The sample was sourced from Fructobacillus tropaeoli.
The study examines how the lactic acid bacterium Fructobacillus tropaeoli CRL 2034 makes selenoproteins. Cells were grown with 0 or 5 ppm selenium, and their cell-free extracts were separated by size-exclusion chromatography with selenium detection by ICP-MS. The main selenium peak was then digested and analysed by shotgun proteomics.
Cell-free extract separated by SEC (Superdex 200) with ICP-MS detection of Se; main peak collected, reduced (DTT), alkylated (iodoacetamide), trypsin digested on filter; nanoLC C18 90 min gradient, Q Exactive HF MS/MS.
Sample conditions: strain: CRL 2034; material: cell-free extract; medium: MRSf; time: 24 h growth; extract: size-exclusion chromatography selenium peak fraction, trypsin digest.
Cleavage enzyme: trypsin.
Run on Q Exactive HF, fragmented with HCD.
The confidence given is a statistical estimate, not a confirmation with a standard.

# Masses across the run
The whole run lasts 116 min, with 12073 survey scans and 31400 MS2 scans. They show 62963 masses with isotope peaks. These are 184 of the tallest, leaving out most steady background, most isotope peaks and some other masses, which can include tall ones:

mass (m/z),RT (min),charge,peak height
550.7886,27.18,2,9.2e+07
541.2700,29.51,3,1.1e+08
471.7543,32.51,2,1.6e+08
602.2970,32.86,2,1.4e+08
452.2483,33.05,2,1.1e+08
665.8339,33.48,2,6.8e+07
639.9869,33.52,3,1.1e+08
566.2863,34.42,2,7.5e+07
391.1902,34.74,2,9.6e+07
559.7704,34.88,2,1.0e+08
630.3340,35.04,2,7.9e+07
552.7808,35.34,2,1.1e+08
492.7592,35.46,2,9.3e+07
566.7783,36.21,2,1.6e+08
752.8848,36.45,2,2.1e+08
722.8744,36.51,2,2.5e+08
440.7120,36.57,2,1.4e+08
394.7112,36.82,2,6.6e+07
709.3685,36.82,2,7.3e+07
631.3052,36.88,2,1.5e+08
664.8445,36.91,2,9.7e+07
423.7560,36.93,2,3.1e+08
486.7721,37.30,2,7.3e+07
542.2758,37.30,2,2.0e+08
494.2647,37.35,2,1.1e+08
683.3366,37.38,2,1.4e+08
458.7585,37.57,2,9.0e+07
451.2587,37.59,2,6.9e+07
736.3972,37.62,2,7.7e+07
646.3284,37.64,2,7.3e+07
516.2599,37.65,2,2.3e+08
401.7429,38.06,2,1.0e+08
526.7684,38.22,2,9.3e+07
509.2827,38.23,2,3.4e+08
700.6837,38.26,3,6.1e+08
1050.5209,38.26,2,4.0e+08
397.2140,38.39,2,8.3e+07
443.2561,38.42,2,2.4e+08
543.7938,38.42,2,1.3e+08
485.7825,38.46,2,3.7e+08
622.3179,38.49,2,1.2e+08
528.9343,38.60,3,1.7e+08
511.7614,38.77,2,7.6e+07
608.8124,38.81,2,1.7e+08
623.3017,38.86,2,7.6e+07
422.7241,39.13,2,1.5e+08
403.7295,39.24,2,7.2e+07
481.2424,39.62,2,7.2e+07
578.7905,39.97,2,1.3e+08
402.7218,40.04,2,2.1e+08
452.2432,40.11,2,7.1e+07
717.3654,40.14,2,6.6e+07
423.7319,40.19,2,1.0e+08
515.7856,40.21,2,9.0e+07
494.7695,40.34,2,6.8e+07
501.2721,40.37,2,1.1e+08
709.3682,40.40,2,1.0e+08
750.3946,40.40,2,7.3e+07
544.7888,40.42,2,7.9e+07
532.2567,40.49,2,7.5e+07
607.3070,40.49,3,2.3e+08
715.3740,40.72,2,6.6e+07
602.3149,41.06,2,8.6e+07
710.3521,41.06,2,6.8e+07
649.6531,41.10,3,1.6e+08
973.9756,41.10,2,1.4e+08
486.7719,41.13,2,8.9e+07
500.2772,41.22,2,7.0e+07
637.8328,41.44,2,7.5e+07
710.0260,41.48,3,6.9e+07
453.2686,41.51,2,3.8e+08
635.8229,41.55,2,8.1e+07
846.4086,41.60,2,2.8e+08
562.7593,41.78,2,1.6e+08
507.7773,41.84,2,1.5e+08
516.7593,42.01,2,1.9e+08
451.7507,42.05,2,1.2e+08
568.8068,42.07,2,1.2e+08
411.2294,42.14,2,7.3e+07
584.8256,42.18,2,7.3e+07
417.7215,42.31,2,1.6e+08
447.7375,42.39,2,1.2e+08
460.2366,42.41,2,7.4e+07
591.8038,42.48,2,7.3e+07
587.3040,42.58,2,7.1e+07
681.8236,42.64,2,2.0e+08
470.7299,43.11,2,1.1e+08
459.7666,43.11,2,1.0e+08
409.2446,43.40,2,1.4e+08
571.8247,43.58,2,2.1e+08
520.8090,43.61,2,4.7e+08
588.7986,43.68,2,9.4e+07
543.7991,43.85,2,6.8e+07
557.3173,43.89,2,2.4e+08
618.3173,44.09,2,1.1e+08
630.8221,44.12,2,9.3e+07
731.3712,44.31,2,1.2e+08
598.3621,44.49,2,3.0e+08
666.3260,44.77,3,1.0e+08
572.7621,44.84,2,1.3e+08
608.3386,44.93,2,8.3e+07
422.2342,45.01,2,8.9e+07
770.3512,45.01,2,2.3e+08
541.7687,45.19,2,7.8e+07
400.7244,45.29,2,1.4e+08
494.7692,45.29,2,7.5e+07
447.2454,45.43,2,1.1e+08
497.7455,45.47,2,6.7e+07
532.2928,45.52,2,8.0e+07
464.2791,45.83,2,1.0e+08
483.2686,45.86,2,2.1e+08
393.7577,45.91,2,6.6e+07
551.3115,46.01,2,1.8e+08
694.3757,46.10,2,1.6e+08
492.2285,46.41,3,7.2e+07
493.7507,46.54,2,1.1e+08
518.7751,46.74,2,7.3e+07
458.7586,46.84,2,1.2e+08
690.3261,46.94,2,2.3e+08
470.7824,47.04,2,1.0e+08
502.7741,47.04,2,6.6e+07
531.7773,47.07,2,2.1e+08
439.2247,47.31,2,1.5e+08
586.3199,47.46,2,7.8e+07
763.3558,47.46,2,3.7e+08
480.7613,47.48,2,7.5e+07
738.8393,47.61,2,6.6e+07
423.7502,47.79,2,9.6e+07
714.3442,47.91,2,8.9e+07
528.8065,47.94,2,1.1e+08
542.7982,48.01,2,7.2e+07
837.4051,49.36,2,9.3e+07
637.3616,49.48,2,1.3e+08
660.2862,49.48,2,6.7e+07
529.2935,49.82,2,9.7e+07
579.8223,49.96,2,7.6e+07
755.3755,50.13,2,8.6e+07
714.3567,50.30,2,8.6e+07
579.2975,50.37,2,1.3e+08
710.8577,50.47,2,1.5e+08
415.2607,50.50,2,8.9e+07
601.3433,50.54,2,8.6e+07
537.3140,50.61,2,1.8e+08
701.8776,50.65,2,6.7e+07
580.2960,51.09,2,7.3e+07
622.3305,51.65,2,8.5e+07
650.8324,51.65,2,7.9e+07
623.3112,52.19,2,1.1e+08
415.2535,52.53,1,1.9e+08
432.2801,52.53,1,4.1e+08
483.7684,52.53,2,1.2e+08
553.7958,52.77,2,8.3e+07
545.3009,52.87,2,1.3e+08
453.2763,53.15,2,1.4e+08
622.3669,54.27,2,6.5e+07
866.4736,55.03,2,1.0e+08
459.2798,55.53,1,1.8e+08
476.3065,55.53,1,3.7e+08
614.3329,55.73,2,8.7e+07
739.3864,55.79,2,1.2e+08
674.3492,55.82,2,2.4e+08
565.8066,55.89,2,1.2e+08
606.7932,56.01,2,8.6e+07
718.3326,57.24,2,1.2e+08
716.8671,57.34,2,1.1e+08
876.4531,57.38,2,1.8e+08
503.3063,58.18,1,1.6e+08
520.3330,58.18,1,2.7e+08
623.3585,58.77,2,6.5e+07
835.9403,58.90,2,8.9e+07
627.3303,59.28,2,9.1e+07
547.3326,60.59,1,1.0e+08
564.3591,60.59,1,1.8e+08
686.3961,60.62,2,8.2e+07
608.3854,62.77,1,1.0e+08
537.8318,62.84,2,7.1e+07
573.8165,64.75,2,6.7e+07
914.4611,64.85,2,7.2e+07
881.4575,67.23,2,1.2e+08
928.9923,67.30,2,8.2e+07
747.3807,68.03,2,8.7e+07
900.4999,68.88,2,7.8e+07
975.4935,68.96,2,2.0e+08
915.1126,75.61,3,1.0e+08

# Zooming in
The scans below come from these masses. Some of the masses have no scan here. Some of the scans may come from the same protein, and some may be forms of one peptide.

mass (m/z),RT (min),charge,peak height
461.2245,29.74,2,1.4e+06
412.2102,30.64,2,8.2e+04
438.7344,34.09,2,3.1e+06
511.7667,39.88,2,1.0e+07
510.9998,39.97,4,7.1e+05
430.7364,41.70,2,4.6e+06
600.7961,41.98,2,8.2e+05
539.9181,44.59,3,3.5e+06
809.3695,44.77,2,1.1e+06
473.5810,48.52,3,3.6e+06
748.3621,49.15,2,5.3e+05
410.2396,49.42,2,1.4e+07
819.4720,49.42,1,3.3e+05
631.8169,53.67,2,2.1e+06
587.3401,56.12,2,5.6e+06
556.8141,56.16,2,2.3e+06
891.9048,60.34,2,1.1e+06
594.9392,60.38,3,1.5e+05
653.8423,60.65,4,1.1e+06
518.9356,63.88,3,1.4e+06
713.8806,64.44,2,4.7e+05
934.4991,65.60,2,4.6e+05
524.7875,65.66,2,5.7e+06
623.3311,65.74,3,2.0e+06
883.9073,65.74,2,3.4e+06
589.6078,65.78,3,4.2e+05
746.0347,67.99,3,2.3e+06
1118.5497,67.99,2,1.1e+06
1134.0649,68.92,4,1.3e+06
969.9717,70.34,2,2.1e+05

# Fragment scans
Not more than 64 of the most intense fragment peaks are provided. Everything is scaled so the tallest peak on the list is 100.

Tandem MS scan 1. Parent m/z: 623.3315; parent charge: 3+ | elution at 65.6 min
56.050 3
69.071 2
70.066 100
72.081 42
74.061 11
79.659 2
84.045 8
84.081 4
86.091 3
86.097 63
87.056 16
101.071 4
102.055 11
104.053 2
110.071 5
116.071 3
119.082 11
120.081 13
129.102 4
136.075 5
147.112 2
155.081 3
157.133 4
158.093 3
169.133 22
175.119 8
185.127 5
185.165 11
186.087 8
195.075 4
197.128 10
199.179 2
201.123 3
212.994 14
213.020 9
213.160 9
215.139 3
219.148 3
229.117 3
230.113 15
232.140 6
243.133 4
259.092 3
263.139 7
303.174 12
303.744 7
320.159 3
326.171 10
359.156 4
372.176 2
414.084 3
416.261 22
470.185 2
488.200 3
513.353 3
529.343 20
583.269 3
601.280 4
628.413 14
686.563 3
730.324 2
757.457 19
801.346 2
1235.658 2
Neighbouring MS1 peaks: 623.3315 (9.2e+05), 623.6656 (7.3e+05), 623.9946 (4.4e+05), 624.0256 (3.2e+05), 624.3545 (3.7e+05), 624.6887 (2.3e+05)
Marked peaks: 70.066 (imm(P)); 86.097 (imm(L/I)); 72.081 (imm(V)); 169.133 (int. PV-CO); 416.261 (y4); 529.343 (y5); 757.457 (y7); 87.056 (imm(N)); 230.113 (b2); 628.413 (y6); 303.174 (y3); 185.165 (int. VI-CO); 102.055 (imm(E)); 74.061 (a1); 197.128 (int. PV); 326.171 (int. PVE); 213.160 (int. VI); 175.119 (y1); 84.045 (imm(E-H2O)); 186.087 (int. AN); 232.140 (y2); 185.127 (int. IA); 157.133 (int. IA-CO); 359.156 (b3); 243.133 (int. EL); 601.280 (b5); 101.071 (imm(Q)); 259.092 (int. EE); 488.200 (b4); 229.117 (int. VE); 215.139 (int. EL-CO); 583.269 (b5-H2O); 201.123 (int. VE-CO); 158.093 (y1-NH3); 730.324 (b6); 372.176 (int. EEL); 470.185 (b4-H2O)
Proposed sequence: TQEELEANPVEVIIAGR, 99%

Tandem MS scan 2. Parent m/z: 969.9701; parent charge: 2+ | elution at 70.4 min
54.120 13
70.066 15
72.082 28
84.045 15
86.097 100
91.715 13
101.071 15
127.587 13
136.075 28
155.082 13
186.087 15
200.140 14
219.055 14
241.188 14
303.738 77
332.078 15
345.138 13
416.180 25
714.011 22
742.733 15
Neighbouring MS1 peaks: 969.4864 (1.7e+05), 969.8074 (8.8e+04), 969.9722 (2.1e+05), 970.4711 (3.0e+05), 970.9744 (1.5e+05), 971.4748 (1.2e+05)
Marked peaks: none made
Proposed sequence: unidentified

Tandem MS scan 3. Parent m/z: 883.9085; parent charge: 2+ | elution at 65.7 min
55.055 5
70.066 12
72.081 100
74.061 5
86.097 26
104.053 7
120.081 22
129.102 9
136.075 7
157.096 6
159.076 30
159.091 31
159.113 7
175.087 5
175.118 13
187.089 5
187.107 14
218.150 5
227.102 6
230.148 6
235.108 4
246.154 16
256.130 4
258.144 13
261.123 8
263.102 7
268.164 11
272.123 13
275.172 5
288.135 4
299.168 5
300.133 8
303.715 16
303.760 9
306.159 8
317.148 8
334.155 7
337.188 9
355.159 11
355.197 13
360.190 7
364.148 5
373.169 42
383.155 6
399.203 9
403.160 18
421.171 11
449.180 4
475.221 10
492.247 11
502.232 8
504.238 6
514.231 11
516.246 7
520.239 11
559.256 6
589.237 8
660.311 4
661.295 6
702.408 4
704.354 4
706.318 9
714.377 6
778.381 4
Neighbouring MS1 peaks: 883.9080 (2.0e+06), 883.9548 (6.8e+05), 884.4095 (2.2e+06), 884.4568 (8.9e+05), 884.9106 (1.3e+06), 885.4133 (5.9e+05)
Marked peaks: 72.081 (imm(V)); 373.169 (b4); 159.091 (imm(W)); 159.076 (b2); 120.081 (imm(F)); 246.154 (y2); 272.123 (int. GVD); 175.118 (y1); 258.144 (b3); 70.066 (imm(P)); 355.159 (b4-H2O); 520.239 (b5); 492.247 (a5); 706.318 (b6); 129.102 (int. GV-CO); 306.159 (int. FW-CO); 502.232 (b5-H2O); 334.155 (int. FW); 263.102 (int. DF); 104.053 (imm(M)); 230.148 (a3); 157.096 (int. GV); 227.102 (int. PE); 504.238 (y4); 74.061 (a1); 449.180 (int. DFW); 704.354 (y6); 235.108 (int. DF-CO)
Proposed sequence: TGVDFWPEMTVEEAR, 99%

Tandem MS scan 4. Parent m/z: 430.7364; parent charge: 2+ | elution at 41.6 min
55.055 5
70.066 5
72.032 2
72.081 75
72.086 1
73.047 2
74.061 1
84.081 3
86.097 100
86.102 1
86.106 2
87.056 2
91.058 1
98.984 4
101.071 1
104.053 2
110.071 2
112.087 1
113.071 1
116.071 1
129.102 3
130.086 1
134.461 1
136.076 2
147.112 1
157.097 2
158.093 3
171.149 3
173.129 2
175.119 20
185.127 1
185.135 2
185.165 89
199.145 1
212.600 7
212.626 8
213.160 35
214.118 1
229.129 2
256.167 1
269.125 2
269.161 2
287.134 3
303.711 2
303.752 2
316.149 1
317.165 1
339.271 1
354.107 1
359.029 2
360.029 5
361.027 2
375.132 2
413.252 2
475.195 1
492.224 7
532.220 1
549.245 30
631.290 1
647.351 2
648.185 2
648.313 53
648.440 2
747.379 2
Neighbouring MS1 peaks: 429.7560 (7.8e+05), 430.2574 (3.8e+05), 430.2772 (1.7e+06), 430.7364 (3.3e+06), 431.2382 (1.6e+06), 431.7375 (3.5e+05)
Marked peaks: 86.097 (imm(L/I)); 185.165 (a2); 72.081 (imm(V)); 648.313 (y6); 213.160 (b2); 549.245 (y5); 175.119 (y1); 492.224 (y4); 287.134 (y2-NH3); 158.093 (y1-NH3); 171.149 (int. VV-CO); 129.102 (int. VG-CO); 104.053 (imm(M)); 375.132 (int. GGME); 157.097 (int. VG); 747.379 (y7); 475.195 (y4-NH3); 112.087 (imm(R-NH3)); 214.118 (int. VGG); 199.145 (int. VV); 256.167 (int. VVG); 316.149 (y6-NH3++); 532.220 (y5-NH3); 631.290 (y6-NH3)
Proposed sequence: LVVGGMER, 99%

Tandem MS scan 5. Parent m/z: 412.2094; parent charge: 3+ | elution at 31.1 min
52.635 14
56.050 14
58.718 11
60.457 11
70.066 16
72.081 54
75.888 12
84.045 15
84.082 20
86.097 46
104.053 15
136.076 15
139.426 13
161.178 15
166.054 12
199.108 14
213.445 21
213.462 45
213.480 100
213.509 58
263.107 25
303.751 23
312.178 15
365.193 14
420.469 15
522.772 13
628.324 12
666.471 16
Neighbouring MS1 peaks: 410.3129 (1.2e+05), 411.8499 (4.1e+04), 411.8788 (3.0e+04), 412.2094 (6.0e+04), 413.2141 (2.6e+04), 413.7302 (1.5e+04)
Marked peaks: none made
Proposed sequence: no peptide assigned

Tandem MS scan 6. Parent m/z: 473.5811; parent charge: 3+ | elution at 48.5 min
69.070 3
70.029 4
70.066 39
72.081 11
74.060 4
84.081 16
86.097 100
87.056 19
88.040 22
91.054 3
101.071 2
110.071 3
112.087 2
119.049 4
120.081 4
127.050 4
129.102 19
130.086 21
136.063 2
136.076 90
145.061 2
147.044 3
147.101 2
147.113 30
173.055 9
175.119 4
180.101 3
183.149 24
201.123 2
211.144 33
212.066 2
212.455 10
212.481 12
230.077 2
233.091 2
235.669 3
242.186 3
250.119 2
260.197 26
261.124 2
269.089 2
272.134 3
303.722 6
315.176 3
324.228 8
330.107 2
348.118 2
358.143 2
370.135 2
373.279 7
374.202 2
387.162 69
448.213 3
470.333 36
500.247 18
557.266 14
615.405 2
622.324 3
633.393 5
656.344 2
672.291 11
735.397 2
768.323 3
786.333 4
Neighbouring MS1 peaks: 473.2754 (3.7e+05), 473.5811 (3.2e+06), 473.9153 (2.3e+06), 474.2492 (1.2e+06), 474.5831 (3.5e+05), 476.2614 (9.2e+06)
Marked peaks: 86.097 (imm(L/I)); 136.076 (imm(Y)); 387.162 (b3); 70.066 (imm(P)); 470.333 (y4); 211.144 (int. PI); 147.113 (y1); 260.197 (y2); 183.149 (int. PI-CO); 88.040 (imm(D)); 130.086 (y1-NH3); 129.102 (y1-H2O); 87.056 (imm(N)); 500.247 (b4); 84.081 (imm(K-NH3)); 557.266 (b5); 672.291 (b6); 173.055 (int. GD); 324.228 (int. PII); 373.279 (y3); 633.393 (y5); 786.333 (b7); 74.060 (y1++); 272.134 (b2); 242.186 (y2-H2O); 235.669 (y4++); 768.323 (b7-H2O); 112.087 (imm(R-NH3)); 370.135 (b3-NH3); 230.077 (int. DN); 145.061 (int. GD-CO); 261.124 (int. YP)
Proposed sequence: RDDLGDNYPIIK, 99%

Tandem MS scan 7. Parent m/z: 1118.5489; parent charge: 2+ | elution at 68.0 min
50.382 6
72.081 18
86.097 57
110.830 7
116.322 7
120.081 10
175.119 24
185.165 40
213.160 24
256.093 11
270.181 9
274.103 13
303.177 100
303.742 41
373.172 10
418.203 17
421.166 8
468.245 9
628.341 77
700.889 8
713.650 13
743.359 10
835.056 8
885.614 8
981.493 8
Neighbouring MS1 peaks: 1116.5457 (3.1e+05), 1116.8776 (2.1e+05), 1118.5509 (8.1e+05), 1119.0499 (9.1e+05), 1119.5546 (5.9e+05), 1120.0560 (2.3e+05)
Marked peaks: 303.177 (y2); 628.341 (y5); 86.097 (imm(L/I)); 185.165 (a2); 175.119 (y1); 213.160 (b2); 72.081 (imm(V)); 418.203 (y3); 274.103 (int. GSE); 256.093 (int. GSE-H2O); 120.081 (imm(F)); 373.172 (int. VGSE); 468.245 (b5-H2O); 270.181 (b3)
Proposed sequence: IVGSEFANAFTELNDPIDQR, 90%

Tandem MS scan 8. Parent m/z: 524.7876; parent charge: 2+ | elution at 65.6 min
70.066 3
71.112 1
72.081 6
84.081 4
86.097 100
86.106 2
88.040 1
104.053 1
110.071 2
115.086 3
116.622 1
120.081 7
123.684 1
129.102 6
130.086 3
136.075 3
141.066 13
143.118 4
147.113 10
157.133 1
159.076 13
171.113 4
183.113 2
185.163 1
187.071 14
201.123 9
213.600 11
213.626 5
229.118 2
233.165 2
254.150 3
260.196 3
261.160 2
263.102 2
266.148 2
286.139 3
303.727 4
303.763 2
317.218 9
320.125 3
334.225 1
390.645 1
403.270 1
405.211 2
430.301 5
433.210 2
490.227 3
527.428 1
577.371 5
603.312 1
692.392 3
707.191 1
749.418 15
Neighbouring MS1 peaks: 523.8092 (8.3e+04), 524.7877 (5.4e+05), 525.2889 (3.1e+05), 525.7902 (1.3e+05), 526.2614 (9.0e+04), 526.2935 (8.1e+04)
Marked peaks: 86.097 (imm(L/I)); 749.418 (y7); 187.071 (b2); 159.076 (a2); 147.113 (y1); 201.123 (int. DL-CO); 317.218 (y3); 120.081 (imm(F)); 129.102 (y1-H2O); 430.301 (y4); 577.371 (y5); 84.081 (imm(K-NH3)); 143.118 (int. LG-CO); 171.113 (int. LG); 692.392 (y6); 130.086 (y1-NH3); 320.125 (int. GDF); 260.196 (y2); 286.139 (int. DLG); 261.160 (int. FL); 229.118 (int. DL); 433.210 (int. LGDF); 263.102 (int. DF); 233.165 (int. FL-CO); 88.040 (imm(D))
Proposed sequence: ADLGDFLGIK, 99%

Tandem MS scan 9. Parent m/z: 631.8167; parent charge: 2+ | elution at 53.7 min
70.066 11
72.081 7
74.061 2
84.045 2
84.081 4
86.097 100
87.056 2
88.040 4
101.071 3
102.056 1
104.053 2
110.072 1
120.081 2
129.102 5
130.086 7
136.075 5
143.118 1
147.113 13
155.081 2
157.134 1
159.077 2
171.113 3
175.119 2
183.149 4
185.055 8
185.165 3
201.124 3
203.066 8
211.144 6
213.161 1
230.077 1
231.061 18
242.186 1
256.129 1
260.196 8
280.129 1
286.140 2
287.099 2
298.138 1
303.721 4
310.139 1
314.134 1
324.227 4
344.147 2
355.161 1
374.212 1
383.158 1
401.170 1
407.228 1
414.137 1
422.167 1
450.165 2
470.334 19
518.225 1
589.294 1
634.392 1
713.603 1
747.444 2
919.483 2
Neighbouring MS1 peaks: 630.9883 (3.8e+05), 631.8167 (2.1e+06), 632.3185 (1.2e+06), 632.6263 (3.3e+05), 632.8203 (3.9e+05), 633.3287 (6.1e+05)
Relative to scan 6, this peptide measures about 156.10 Da lighter. Shared peaks include that scan's y1, y2 and y4. Shifted by that mass: that scan's b3 to 231.061 (b2 here), b4 to 344.147 (b3 here), b5 to 401.170 (b4 here).
Marked peaks: 86.097 (imm(L/I)); 470.334 (y4); 231.061 (b2); 147.113 (y1); 70.066 (imm(P)); 260.196 (y2); 203.066 (a2); 130.086 (y1-NH3); 211.144 (int. PI); 136.075 (imm(Y)); 129.102 (y1-H2O); 324.227 (int. PII); 183.149 (int. PI-CO); 84.081 (imm(K-NH3)); 88.040 (a1); 171.113 (int. LG); 344.147 (b3); 286.140 (int. DLG); 87.056 (imm(N)); 747.444 (y6); 287.099 (int. GDN); 919.483 (y8); 450.165 (int. GDNY); 242.186 (y2-H2O); 143.118 (int. LG-CO); 383.158 (b4-H2O); 230.077 (int. DN); 401.170 (b4)
Proposed sequence: DDLGDNYPIIK, 99%

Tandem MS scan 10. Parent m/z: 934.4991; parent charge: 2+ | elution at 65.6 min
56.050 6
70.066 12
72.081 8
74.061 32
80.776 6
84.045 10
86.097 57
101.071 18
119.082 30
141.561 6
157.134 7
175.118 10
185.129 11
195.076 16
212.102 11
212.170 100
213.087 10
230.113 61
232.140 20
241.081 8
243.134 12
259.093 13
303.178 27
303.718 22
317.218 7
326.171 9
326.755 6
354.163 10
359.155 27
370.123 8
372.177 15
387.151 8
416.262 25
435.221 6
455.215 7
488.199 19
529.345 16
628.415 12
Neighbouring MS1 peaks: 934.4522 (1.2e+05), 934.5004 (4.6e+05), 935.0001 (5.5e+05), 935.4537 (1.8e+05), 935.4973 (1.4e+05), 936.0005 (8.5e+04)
The same neutral mass as scan 1, in a different charge state and at about the same time. The peaks in common include that scan's b3, b4, y1, y2, y3, y4, y5 and y6.
Marked peaks: 230.113 (b2); 86.097 (imm(L/I)); 74.061 (a1); 359.155 (b3); 303.178 (y3); 416.262 (y4); 232.140 (y2); 488.199 (b4); 101.071 (imm(Q)); 529.345 (y5); 372.177 (int. EEL); 259.093 (int. EE); 243.134 (int. EL); 70.066 (imm(P)); 628.415 (y6); 212.102 (b2-H2O); 185.129 (int. IA); 84.045 (imm(E-H2O)); 213.087 (b2-NH3); 175.118 (y1); 354.163 (int. EEL-H2O); 326.171 (int. PVE); 241.081 (int. EE-H2O); 387.151 (int. QEE); 72.081 (imm(V)); 157.134 (int. IA-CO)
Proposed sequence: TQEELEANPVEVIIAGR, 90%

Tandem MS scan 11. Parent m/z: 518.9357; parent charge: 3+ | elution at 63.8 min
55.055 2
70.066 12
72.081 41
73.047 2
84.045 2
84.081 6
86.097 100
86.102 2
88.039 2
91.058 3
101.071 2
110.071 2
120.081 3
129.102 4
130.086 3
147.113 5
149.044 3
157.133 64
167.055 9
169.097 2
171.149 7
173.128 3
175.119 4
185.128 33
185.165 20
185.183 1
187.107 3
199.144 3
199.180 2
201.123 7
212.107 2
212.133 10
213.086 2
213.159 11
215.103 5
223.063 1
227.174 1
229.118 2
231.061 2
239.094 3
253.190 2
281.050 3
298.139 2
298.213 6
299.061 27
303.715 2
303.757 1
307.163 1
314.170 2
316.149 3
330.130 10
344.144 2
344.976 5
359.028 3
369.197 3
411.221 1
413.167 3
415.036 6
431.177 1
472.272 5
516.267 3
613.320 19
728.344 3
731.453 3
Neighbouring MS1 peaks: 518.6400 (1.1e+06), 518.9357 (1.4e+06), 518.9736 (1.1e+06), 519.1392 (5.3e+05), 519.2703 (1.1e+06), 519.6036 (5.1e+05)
Marked peaks: 86.097 (imm(L/I)); 157.133 (a2); 72.081 (imm(V)); 185.128 (b2); 185.165 (int. LV-CO); 613.320 (y5); 70.066 (imm(P)); 213.159 (int. LV); 330.130 (int. VDD); 201.123 (int. LS); 215.103 (int. VD); 175.119 (y1); 173.128 (int. LS-CO); 516.267 (y4); 120.081 (imm(F)); 187.107 (int. VD-CO); 316.149 (int. DLS); 369.197 (y3); 728.344 (y6); 344.144 (int. DDL); 231.061 (int. DD); 213.086 (int. DP); 229.118 (int. DL); 88.039 (imm(D)); 110.071 (imm(H)); 298.139 (int. DLS-H2O); 431.177 (int. DDLS); 307.163 (y5++)
Proposed sequence: ALVDDLSIDPFGHR, 90%

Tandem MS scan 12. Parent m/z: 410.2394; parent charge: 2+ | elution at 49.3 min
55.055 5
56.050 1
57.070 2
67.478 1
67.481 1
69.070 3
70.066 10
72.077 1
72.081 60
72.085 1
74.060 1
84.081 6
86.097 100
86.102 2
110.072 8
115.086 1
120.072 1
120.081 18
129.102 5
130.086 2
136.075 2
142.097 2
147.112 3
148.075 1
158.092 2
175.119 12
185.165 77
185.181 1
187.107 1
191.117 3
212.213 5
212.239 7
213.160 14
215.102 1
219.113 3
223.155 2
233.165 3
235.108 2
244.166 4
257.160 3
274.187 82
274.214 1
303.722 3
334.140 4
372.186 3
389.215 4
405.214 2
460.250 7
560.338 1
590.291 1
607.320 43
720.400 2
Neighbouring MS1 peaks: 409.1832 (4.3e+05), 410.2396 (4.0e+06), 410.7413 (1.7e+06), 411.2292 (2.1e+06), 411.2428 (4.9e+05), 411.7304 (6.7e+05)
Marked peaks: 86.097 (imm(L/I)); 274.187 (y2); 185.165 (a2); 72.081 (imm(V)); 607.320 (y5); 120.081 (imm(F)); 213.160 (b2); 175.119 (y1); 460.250 (y4); 334.140 (int. FAD); 389.215 (y3); 191.117 (int. FA-CO); 219.113 (int. FA); 257.160 (y2-NH3); 372.186 (y3-NH3); 158.092 (y1-NH3); 720.400 (y6); 215.102 (int. DV); 187.107 (int. DV-CO); 590.291 (y5-NH3)
Proposed sequence: VIFADVR, 99%

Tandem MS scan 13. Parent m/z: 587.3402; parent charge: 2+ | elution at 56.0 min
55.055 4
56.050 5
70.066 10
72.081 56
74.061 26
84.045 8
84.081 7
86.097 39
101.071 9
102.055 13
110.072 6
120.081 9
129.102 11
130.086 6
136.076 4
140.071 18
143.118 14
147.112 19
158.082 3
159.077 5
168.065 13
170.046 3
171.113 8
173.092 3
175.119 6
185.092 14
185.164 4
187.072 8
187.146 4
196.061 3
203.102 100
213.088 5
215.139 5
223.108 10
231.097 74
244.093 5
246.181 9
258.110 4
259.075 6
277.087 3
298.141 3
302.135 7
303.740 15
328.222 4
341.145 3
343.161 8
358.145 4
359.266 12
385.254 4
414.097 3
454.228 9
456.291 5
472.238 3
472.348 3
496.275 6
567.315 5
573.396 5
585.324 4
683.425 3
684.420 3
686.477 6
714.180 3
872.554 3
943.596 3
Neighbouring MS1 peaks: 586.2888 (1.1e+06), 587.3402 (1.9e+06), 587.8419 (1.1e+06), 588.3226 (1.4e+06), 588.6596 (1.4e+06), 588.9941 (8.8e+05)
Marked peaks: 203.102 (a2); 231.097 (b2); 72.081 (imm(V)); 86.097 (imm(L/I)); 74.061 (a1); 147.112 (y1); 102.055 (imm(E)); 359.266 (y3); 129.102 (y1-H2O); 246.181 (y2); 84.045 (imm(E-H2O)); 187.072 (int. GE); 84.081 (imm(K-NH3)); 302.135 (b3); 130.086 (y1-NH3); 686.477 (y6); 159.077 (int. GE-CO); 215.139 (int. LT); 213.088 (b2-H2O); 573.396 (y5); 328.222 (int. LTI); 258.110 (int. EAG); 187.146 (int. LT-CO); 341.145 (b4-H2O); 872.554 (y8); 472.348 (y4)
Proposed sequence: TEAGELTILVK, 99%

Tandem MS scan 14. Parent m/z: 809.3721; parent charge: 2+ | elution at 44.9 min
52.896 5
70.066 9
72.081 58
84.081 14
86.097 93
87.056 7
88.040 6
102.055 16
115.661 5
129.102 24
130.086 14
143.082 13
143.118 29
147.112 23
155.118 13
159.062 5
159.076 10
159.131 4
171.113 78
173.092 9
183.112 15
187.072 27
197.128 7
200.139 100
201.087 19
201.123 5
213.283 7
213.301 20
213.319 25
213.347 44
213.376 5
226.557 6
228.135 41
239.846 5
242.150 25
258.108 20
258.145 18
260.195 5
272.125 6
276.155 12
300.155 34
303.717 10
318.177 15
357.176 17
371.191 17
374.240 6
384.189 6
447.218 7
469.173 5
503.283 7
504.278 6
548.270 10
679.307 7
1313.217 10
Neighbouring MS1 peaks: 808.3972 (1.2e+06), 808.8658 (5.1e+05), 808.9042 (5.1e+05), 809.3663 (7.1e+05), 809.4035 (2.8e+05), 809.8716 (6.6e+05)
Marked peaks: 171.113 (b2); 72.081 (imm(V)); 143.118 (a2); 242.150 (b3); 129.102 (y1-H2O); 147.112 (y1); 258.108 (int. AEG); 371.191 (b4); 102.055 (imm(E)); 318.177 (y3); 84.081 (imm(K-NH3)); 130.086 (y1-NH3); 548.270 (y5); 87.056 (imm(N)); 447.218 (y4); 679.307 (y6); 272.125 (int. AAE); 469.173 (int. GM[+15.9949]TY)
Proposed sequence: VAAEGM[+15.9949]TYVMTEGNK selected as M+1, 90%

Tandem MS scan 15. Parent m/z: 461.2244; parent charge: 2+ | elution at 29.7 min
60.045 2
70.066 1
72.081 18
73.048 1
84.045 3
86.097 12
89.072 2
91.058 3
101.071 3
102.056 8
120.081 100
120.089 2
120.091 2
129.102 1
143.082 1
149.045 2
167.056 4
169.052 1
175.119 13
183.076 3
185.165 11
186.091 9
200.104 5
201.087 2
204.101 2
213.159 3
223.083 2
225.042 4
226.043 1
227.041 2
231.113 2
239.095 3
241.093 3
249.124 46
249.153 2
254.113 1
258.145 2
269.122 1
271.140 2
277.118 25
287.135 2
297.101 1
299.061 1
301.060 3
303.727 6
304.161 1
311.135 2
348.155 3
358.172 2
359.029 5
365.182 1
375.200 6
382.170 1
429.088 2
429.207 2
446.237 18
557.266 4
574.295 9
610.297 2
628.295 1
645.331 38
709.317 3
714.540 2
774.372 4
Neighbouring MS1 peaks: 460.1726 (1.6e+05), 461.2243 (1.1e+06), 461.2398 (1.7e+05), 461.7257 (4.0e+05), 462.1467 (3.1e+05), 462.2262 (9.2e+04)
Marked peaks: 120.081 (imm(F)); 249.124 (a2); 645.331 (y6); 277.118 (b2); 446.237 (y4); 175.119 (y1); 574.295 (y5); 102.056 (imm(E)); 375.200 (y3); 200.104 (int. AQ); 774.372 (y7); 557.266 (y5-NH3); 101.071 (imm(Q)); 348.155 (b3); 183.076 (int. EA-H2O); 84.045 (imm(E-H2O)); 271.140 (int. AQA); 287.135 (y2-NH3); 201.087 (int. EA); 358.172 (y3-NH3); 429.207 (y4-NH3); 143.082 (int. AA); 304.161 (y2)
Proposed sequence: FEAQAAER, 99%

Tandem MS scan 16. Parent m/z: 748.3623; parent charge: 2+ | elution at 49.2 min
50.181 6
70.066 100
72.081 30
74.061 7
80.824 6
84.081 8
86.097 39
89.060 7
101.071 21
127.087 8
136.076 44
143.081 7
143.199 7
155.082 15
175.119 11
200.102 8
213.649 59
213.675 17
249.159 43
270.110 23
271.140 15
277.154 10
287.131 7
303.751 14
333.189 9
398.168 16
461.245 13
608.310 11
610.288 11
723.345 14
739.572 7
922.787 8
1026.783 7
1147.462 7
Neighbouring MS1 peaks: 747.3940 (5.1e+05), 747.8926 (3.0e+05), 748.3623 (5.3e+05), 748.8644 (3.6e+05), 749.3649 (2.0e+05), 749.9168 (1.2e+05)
Marked peaks: 70.066 (imm(P)); 136.076 (imm(Y)); 249.159 (a2); 86.097 (imm(L/I)); 72.081 (imm(V)); 270.110 (int. PGD); 101.071 (imm(Q)); 398.168 (int. PGDQ); 155.082 (int. PG); 723.345 (y6); 461.245 (y4); 608.310 (y5); 610.288 (y11++); 175.119 (y1); 277.154 (b2); 333.189 (y3); 127.087 (int. PG-CO); 74.061 (imm(T))
Proposed sequence: LYPGDQVDFQGTR, 99%

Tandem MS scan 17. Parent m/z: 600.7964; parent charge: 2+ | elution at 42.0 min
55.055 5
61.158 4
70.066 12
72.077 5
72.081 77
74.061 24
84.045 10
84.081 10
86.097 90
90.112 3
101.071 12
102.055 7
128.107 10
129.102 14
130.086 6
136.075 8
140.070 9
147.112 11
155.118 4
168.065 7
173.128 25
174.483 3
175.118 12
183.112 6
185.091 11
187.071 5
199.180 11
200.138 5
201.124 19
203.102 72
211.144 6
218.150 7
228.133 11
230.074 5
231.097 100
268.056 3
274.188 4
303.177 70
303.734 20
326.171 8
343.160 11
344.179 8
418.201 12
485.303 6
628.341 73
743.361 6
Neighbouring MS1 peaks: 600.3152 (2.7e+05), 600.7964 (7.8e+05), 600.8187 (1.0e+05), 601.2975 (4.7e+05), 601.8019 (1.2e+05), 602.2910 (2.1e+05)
Compared with scan 7, the neutral mass is about 1035.50 Da lighter. Shared peaks include that scan's y1, y2, y3 and y5.
Marked peaks: 231.097 (b2); 86.097 (imm(L/I)); 628.341 (y5); 203.102 (a2); 303.177 (y2); 74.061 (a1); 175.118 (y1); 101.071 (imm(Q)); 70.066 (imm(P)); 418.201 (y3); 228.133 (int. LN); 343.160 (int. LND); 84.045 (imm(E-H2O)); 326.171 (b3-H2O); 344.179 (b3); 102.055 (imm(E)); 743.361 (y6); 211.144 (int. PI); 200.138 (int. LN-CO); 230.074 (int. ND)
Proposed sequence: TELNDPIDQR, 99%

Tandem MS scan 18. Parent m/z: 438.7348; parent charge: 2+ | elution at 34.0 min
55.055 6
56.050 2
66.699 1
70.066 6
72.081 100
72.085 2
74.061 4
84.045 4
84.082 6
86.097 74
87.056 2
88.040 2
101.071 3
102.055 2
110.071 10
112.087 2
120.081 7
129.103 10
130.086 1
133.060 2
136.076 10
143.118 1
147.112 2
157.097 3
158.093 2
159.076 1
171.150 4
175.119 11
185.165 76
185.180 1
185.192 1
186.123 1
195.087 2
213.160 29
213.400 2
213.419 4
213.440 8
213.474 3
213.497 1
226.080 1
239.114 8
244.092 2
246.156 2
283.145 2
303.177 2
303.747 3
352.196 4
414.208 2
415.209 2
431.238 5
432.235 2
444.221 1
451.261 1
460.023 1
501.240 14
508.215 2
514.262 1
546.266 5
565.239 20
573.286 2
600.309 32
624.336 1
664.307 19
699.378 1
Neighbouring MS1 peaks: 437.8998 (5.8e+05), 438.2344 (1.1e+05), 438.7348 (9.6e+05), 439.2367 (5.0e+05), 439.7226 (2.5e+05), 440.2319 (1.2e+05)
Compared with scan 4, this peptide measures about 16.00 Da heavier. The peaks in common include scan 4's b2 and y1. Shifted by that mass: that scan's y4 to 508.215, y5 to 565.239, y6 to 664.307.
Marked peaks: 72.081 (imm(V)); 185.165 (a2); 86.097 (imm(L/I)); 600.309 (y6-CH4SO); 213.160 (b2); 565.239 (y5); 664.307 (y6); 501.240 (y5-CH4SO); 175.119 (y1); 129.103 (int. VG-CO); 84.045 (imm(E-H2O)); 157.097 (int. VG); 102.055 (imm(E)); 158.093 (y1-NH3); 112.087 (imm(R-NH3)); 508.215 (y4); 444.221 (y4-CH4SO); 699.378 (y7-CH4SO)
Proposed sequence: LVVGGM[+15.9949]ER, 95%

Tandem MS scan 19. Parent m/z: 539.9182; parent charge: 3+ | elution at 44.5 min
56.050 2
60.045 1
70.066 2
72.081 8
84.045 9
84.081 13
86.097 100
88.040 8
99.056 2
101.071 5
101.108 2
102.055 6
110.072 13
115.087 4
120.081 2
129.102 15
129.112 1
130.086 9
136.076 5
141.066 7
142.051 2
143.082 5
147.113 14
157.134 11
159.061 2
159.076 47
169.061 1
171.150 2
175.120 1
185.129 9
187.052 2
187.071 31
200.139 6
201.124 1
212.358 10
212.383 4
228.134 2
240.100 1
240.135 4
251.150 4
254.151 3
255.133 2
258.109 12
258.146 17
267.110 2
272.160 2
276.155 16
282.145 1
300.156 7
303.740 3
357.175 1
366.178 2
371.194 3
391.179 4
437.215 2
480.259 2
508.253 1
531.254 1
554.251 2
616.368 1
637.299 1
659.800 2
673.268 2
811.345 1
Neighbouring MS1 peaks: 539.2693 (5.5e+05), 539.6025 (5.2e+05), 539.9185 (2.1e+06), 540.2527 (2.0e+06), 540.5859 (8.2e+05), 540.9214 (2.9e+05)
Marked peaks: 86.097 (imm(L/I)); 159.076 (a2); 187.071 (b2); 258.146 (y2-H2O); 276.155 (y2); 129.102 (y1-H2O); 147.113 (y1); 84.081 (imm(K-NH3)); 110.072 (imm(H)); 258.109 (int. EQ); 157.134 (int. AL-CO); 185.129 (int. AL); 130.086 (y1-NH3); 84.045 (imm(E-H2O)); 88.040 (a1); 300.156 (b3); 102.055 (imm(E)); 136.076 (imm(Y)); 143.082 (int. AA); 101.071 (imm(Q)); 251.150 (int. LH); 391.179 (y3); 115.087 (int. AA-CO); 371.194 (b4); 554.251 (y4); 272.160 (a3); 437.215 (int. ADLH); 366.178 (int. DLH); 659.800 (y11++); 267.110 (int. HE); 101.108 (imm(K)); 282.145 (b3-H2O); 508.253 (int. LHEQ); 811.345 (y6); 531.254 (y8++); 240.100 (int. EQ-H2O); 169.061 (b2-H2O)
Proposed sequence: DALAADLHEQYDEK, 99%

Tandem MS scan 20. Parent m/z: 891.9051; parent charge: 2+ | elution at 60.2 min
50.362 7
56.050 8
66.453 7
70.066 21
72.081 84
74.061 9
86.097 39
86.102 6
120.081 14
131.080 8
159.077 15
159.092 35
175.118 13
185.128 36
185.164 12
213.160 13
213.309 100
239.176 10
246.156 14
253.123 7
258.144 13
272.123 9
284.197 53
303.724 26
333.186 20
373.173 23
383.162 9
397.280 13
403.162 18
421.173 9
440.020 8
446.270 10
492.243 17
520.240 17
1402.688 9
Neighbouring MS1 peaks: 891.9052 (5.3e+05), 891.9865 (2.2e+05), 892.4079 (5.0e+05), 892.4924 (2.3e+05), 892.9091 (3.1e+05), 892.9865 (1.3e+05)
Against scan 3, the neutral mass is about 15.99 Da heavier. Recurring here: that scan's b2, b3, b4, b5, y1 and y2.
Marked peaks: 72.081 (imm(V)); 159.092 (imm(W)); 373.173 (b4); 70.066 (imm(P)); 492.243 (a5); 520.240 (b5); 159.077 (b2); 246.156 (y2); 120.081 (imm(F)); 258.144 (b3); 175.118 (y1); 74.061 (a1); 272.123 (int. GVD); 131.080 (a2)
Proposed sequence: TGVDFWPEM[+15.9949]TVEEAR, 90%
Probably co-isolated: ALVIVDEGNQNALLSAR, 2+, precursor 891.99. Ions: 185.128 (b2); 284.197 (b3); 333.186 (y3); 397.280 (b4); 446.270 (y4)

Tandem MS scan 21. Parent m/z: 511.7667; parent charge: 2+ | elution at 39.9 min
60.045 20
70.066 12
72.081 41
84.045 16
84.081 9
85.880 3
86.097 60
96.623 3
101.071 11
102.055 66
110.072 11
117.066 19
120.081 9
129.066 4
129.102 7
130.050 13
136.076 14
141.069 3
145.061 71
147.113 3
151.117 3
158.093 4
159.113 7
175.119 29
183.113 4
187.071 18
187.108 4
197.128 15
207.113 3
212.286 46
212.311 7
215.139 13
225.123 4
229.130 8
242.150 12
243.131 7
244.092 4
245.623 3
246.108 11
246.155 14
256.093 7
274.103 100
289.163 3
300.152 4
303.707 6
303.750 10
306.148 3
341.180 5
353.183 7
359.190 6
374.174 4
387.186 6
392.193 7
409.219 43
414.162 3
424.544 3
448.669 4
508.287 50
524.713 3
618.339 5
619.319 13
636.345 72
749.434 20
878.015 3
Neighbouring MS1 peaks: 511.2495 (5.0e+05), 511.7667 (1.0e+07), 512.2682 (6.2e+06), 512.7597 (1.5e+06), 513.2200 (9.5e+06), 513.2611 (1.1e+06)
Marked peaks: 274.103 (b3); 636.345 (y5); 145.061 (b2); 102.055 (imm(E)); 86.097 (imm(L/I)); 508.287 (y4); 409.219 (y3); 72.081 (imm(V)); 175.119 (y1); 749.434 (y6); 60.045 (a1); 117.066 (a2); 187.071 (int. GE); 84.045 (imm(E-H2O)); 246.155 (y2); 136.076 (imm(Y)); 619.319 (y5-NH3); 242.150 (int. IQ); 101.071 (imm(Q)); 246.108 (a3); 229.130 (y2-NH3); 256.093 (b3-H2O); 392.193 (y3-NH3); 359.190 (a4); 387.186 (b4); 158.093 (y1-NH3)
Proposed sequence: SGEIQVYAR, 99%

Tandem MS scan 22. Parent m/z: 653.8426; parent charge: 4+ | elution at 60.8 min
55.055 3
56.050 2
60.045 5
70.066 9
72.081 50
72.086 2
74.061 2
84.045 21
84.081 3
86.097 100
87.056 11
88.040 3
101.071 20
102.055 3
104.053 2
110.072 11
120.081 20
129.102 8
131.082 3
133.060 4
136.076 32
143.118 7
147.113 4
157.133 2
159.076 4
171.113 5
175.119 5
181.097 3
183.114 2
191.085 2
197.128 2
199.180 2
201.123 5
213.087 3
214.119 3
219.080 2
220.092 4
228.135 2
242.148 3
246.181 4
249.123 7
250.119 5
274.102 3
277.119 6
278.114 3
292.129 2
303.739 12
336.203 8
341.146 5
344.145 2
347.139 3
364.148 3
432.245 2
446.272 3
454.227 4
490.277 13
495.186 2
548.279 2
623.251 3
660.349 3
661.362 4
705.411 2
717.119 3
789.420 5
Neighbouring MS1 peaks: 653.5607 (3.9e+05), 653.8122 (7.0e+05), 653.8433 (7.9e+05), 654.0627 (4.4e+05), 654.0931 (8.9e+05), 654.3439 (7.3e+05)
Marked peaks: 86.097 (imm(L/I)); 72.081 (imm(V)); 136.076 (imm(Y)); 84.045 (imm(Q-NH3)); 101.071 (imm(Q)); 120.081 (imm(F)); 490.277 (y4); 87.056 (imm(N)); 110.072 (imm(H)); 70.066 (imm(P)); 336.203 (b3); 175.119 (y1); 789.420 (b7); 60.045 (imm(S)); 201.123 (int. LS); 250.119 (int. NY-CO); 661.362 (b6); 159.076 (int. GT); 454.227 (int. PDLQ); 278.114 (int. NY); 214.119 (int. VN); 213.087 (int. PD); 84.081 (imm(K-NH3)); 242.148 (int. LQ); 88.040 (imm(D)); 660.349 (y12++); 274.102 (int. GTD); 131.082 (int. GT-CO); 292.129 (int. YQ); 705.411 (y6); 548.279 (b5); 344.145 (int. DID); 183.114 (int. LS-H2O); 74.061 (imm(T)); 228.135 (int. QV)
Proposed sequence: VVHPDLQVNYQGTDIDLSKPFAR, 90%

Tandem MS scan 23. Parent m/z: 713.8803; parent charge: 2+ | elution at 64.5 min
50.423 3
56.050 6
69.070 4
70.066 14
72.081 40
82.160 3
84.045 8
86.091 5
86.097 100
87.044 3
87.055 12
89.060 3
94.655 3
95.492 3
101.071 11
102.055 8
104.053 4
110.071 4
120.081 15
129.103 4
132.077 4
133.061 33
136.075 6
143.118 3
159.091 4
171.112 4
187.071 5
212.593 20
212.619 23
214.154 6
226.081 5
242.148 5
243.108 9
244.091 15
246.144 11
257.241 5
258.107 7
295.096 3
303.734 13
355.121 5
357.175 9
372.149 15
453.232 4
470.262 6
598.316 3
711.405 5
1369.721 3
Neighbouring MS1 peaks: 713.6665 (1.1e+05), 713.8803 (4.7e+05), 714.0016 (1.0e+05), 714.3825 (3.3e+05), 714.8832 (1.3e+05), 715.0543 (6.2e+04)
Marked peaks: 86.097 (imm(L/I)); 72.081 (imm(V)); 133.061 (y1); 372.149 (int. NQE); 244.091 (int. DQ); 87.055 (imm(N)); 246.144 (y2); 101.071 (a1); 243.108 (int. NQ); 357.175 (y3-H2O); 84.045 (imm(E-H2O)); 102.055 (imm(E)); 258.107 (int. QE); 214.154 (a2); 470.262 (b4); 242.148 (b2); 711.405 (b6); 453.232 (b4-NH3); 598.316 (b5)
Proposed sequence: QILDQLVNQEIN, 99%

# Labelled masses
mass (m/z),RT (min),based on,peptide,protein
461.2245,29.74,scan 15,FEAQAAER,lysS
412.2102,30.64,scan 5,not assigned,-
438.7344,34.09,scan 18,LVVGGM[+15.9949]ER,lysS
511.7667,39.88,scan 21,SGEIQVYAR,lysS
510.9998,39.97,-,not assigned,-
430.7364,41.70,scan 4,LVVGGMER,lysS
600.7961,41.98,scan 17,TELNDPIDQR,lysS
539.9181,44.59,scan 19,DALAADLHEQYDEK,lysS
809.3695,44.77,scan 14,VAAEGM[+15.9949]TYVMTEGNK selected as M+1,tsf
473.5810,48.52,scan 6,RDDLGDNYPIIK,lysS
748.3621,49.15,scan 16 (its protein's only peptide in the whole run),LYPGDQVDFQGTR,yaaA (rests on one peptide)
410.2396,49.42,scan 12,VIFADVR,lysS
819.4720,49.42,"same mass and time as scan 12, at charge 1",VIFADVR,lysS
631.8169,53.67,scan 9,DDLGDNYPIIK,lysS
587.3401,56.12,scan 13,TEAGELTILVK,lysS
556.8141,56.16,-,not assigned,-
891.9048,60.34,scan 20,TGVDFWPEM[+15.9949]TVEEAR,lysS
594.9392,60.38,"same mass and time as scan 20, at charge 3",TGVDFWPEM[+15.9949]TVEEAR,lysS
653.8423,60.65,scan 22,VVHPDLQVNYQGTDIDLSKPFAR,lysS
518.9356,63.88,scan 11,ALVDDLSIDPFGHR,lysS
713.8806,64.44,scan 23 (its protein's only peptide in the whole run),QILDQLVNQEIN,ylxM (rests on one peptide)
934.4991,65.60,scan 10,TQEELEANPVEVIIAGR,lysS
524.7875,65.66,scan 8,ADLGDFLGIK,lysS
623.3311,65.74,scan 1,TQEELEANPVEVIIAGR,lysS
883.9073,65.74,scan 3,TGVDFWPEMTVEEAR,lysS
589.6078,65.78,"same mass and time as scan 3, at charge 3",TGVDFWPEMTVEEAR,lysS
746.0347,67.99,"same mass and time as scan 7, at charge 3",IVGSEFANAFTELNDPIDQR,lysS
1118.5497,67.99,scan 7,IVGSEFANAFTELNDPIDQR,lysS
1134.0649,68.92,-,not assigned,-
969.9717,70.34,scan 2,not assigned,-

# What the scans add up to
- Scans 1, 3, 4, 6, 7, 8, 9, 10, 11, 12, 13, 15, 17, 18, 19, 20, 21 and 22: 15 peptides of Lysine--tRNA ligase (lysS, A0ABN9YSJ0). These scans cover residues 20-33, 37-67, 77-83, 86-106, 108-117, 123-133, 239-246, 296-318, 329-343, 409-428 and 431-438 of its 495 residues.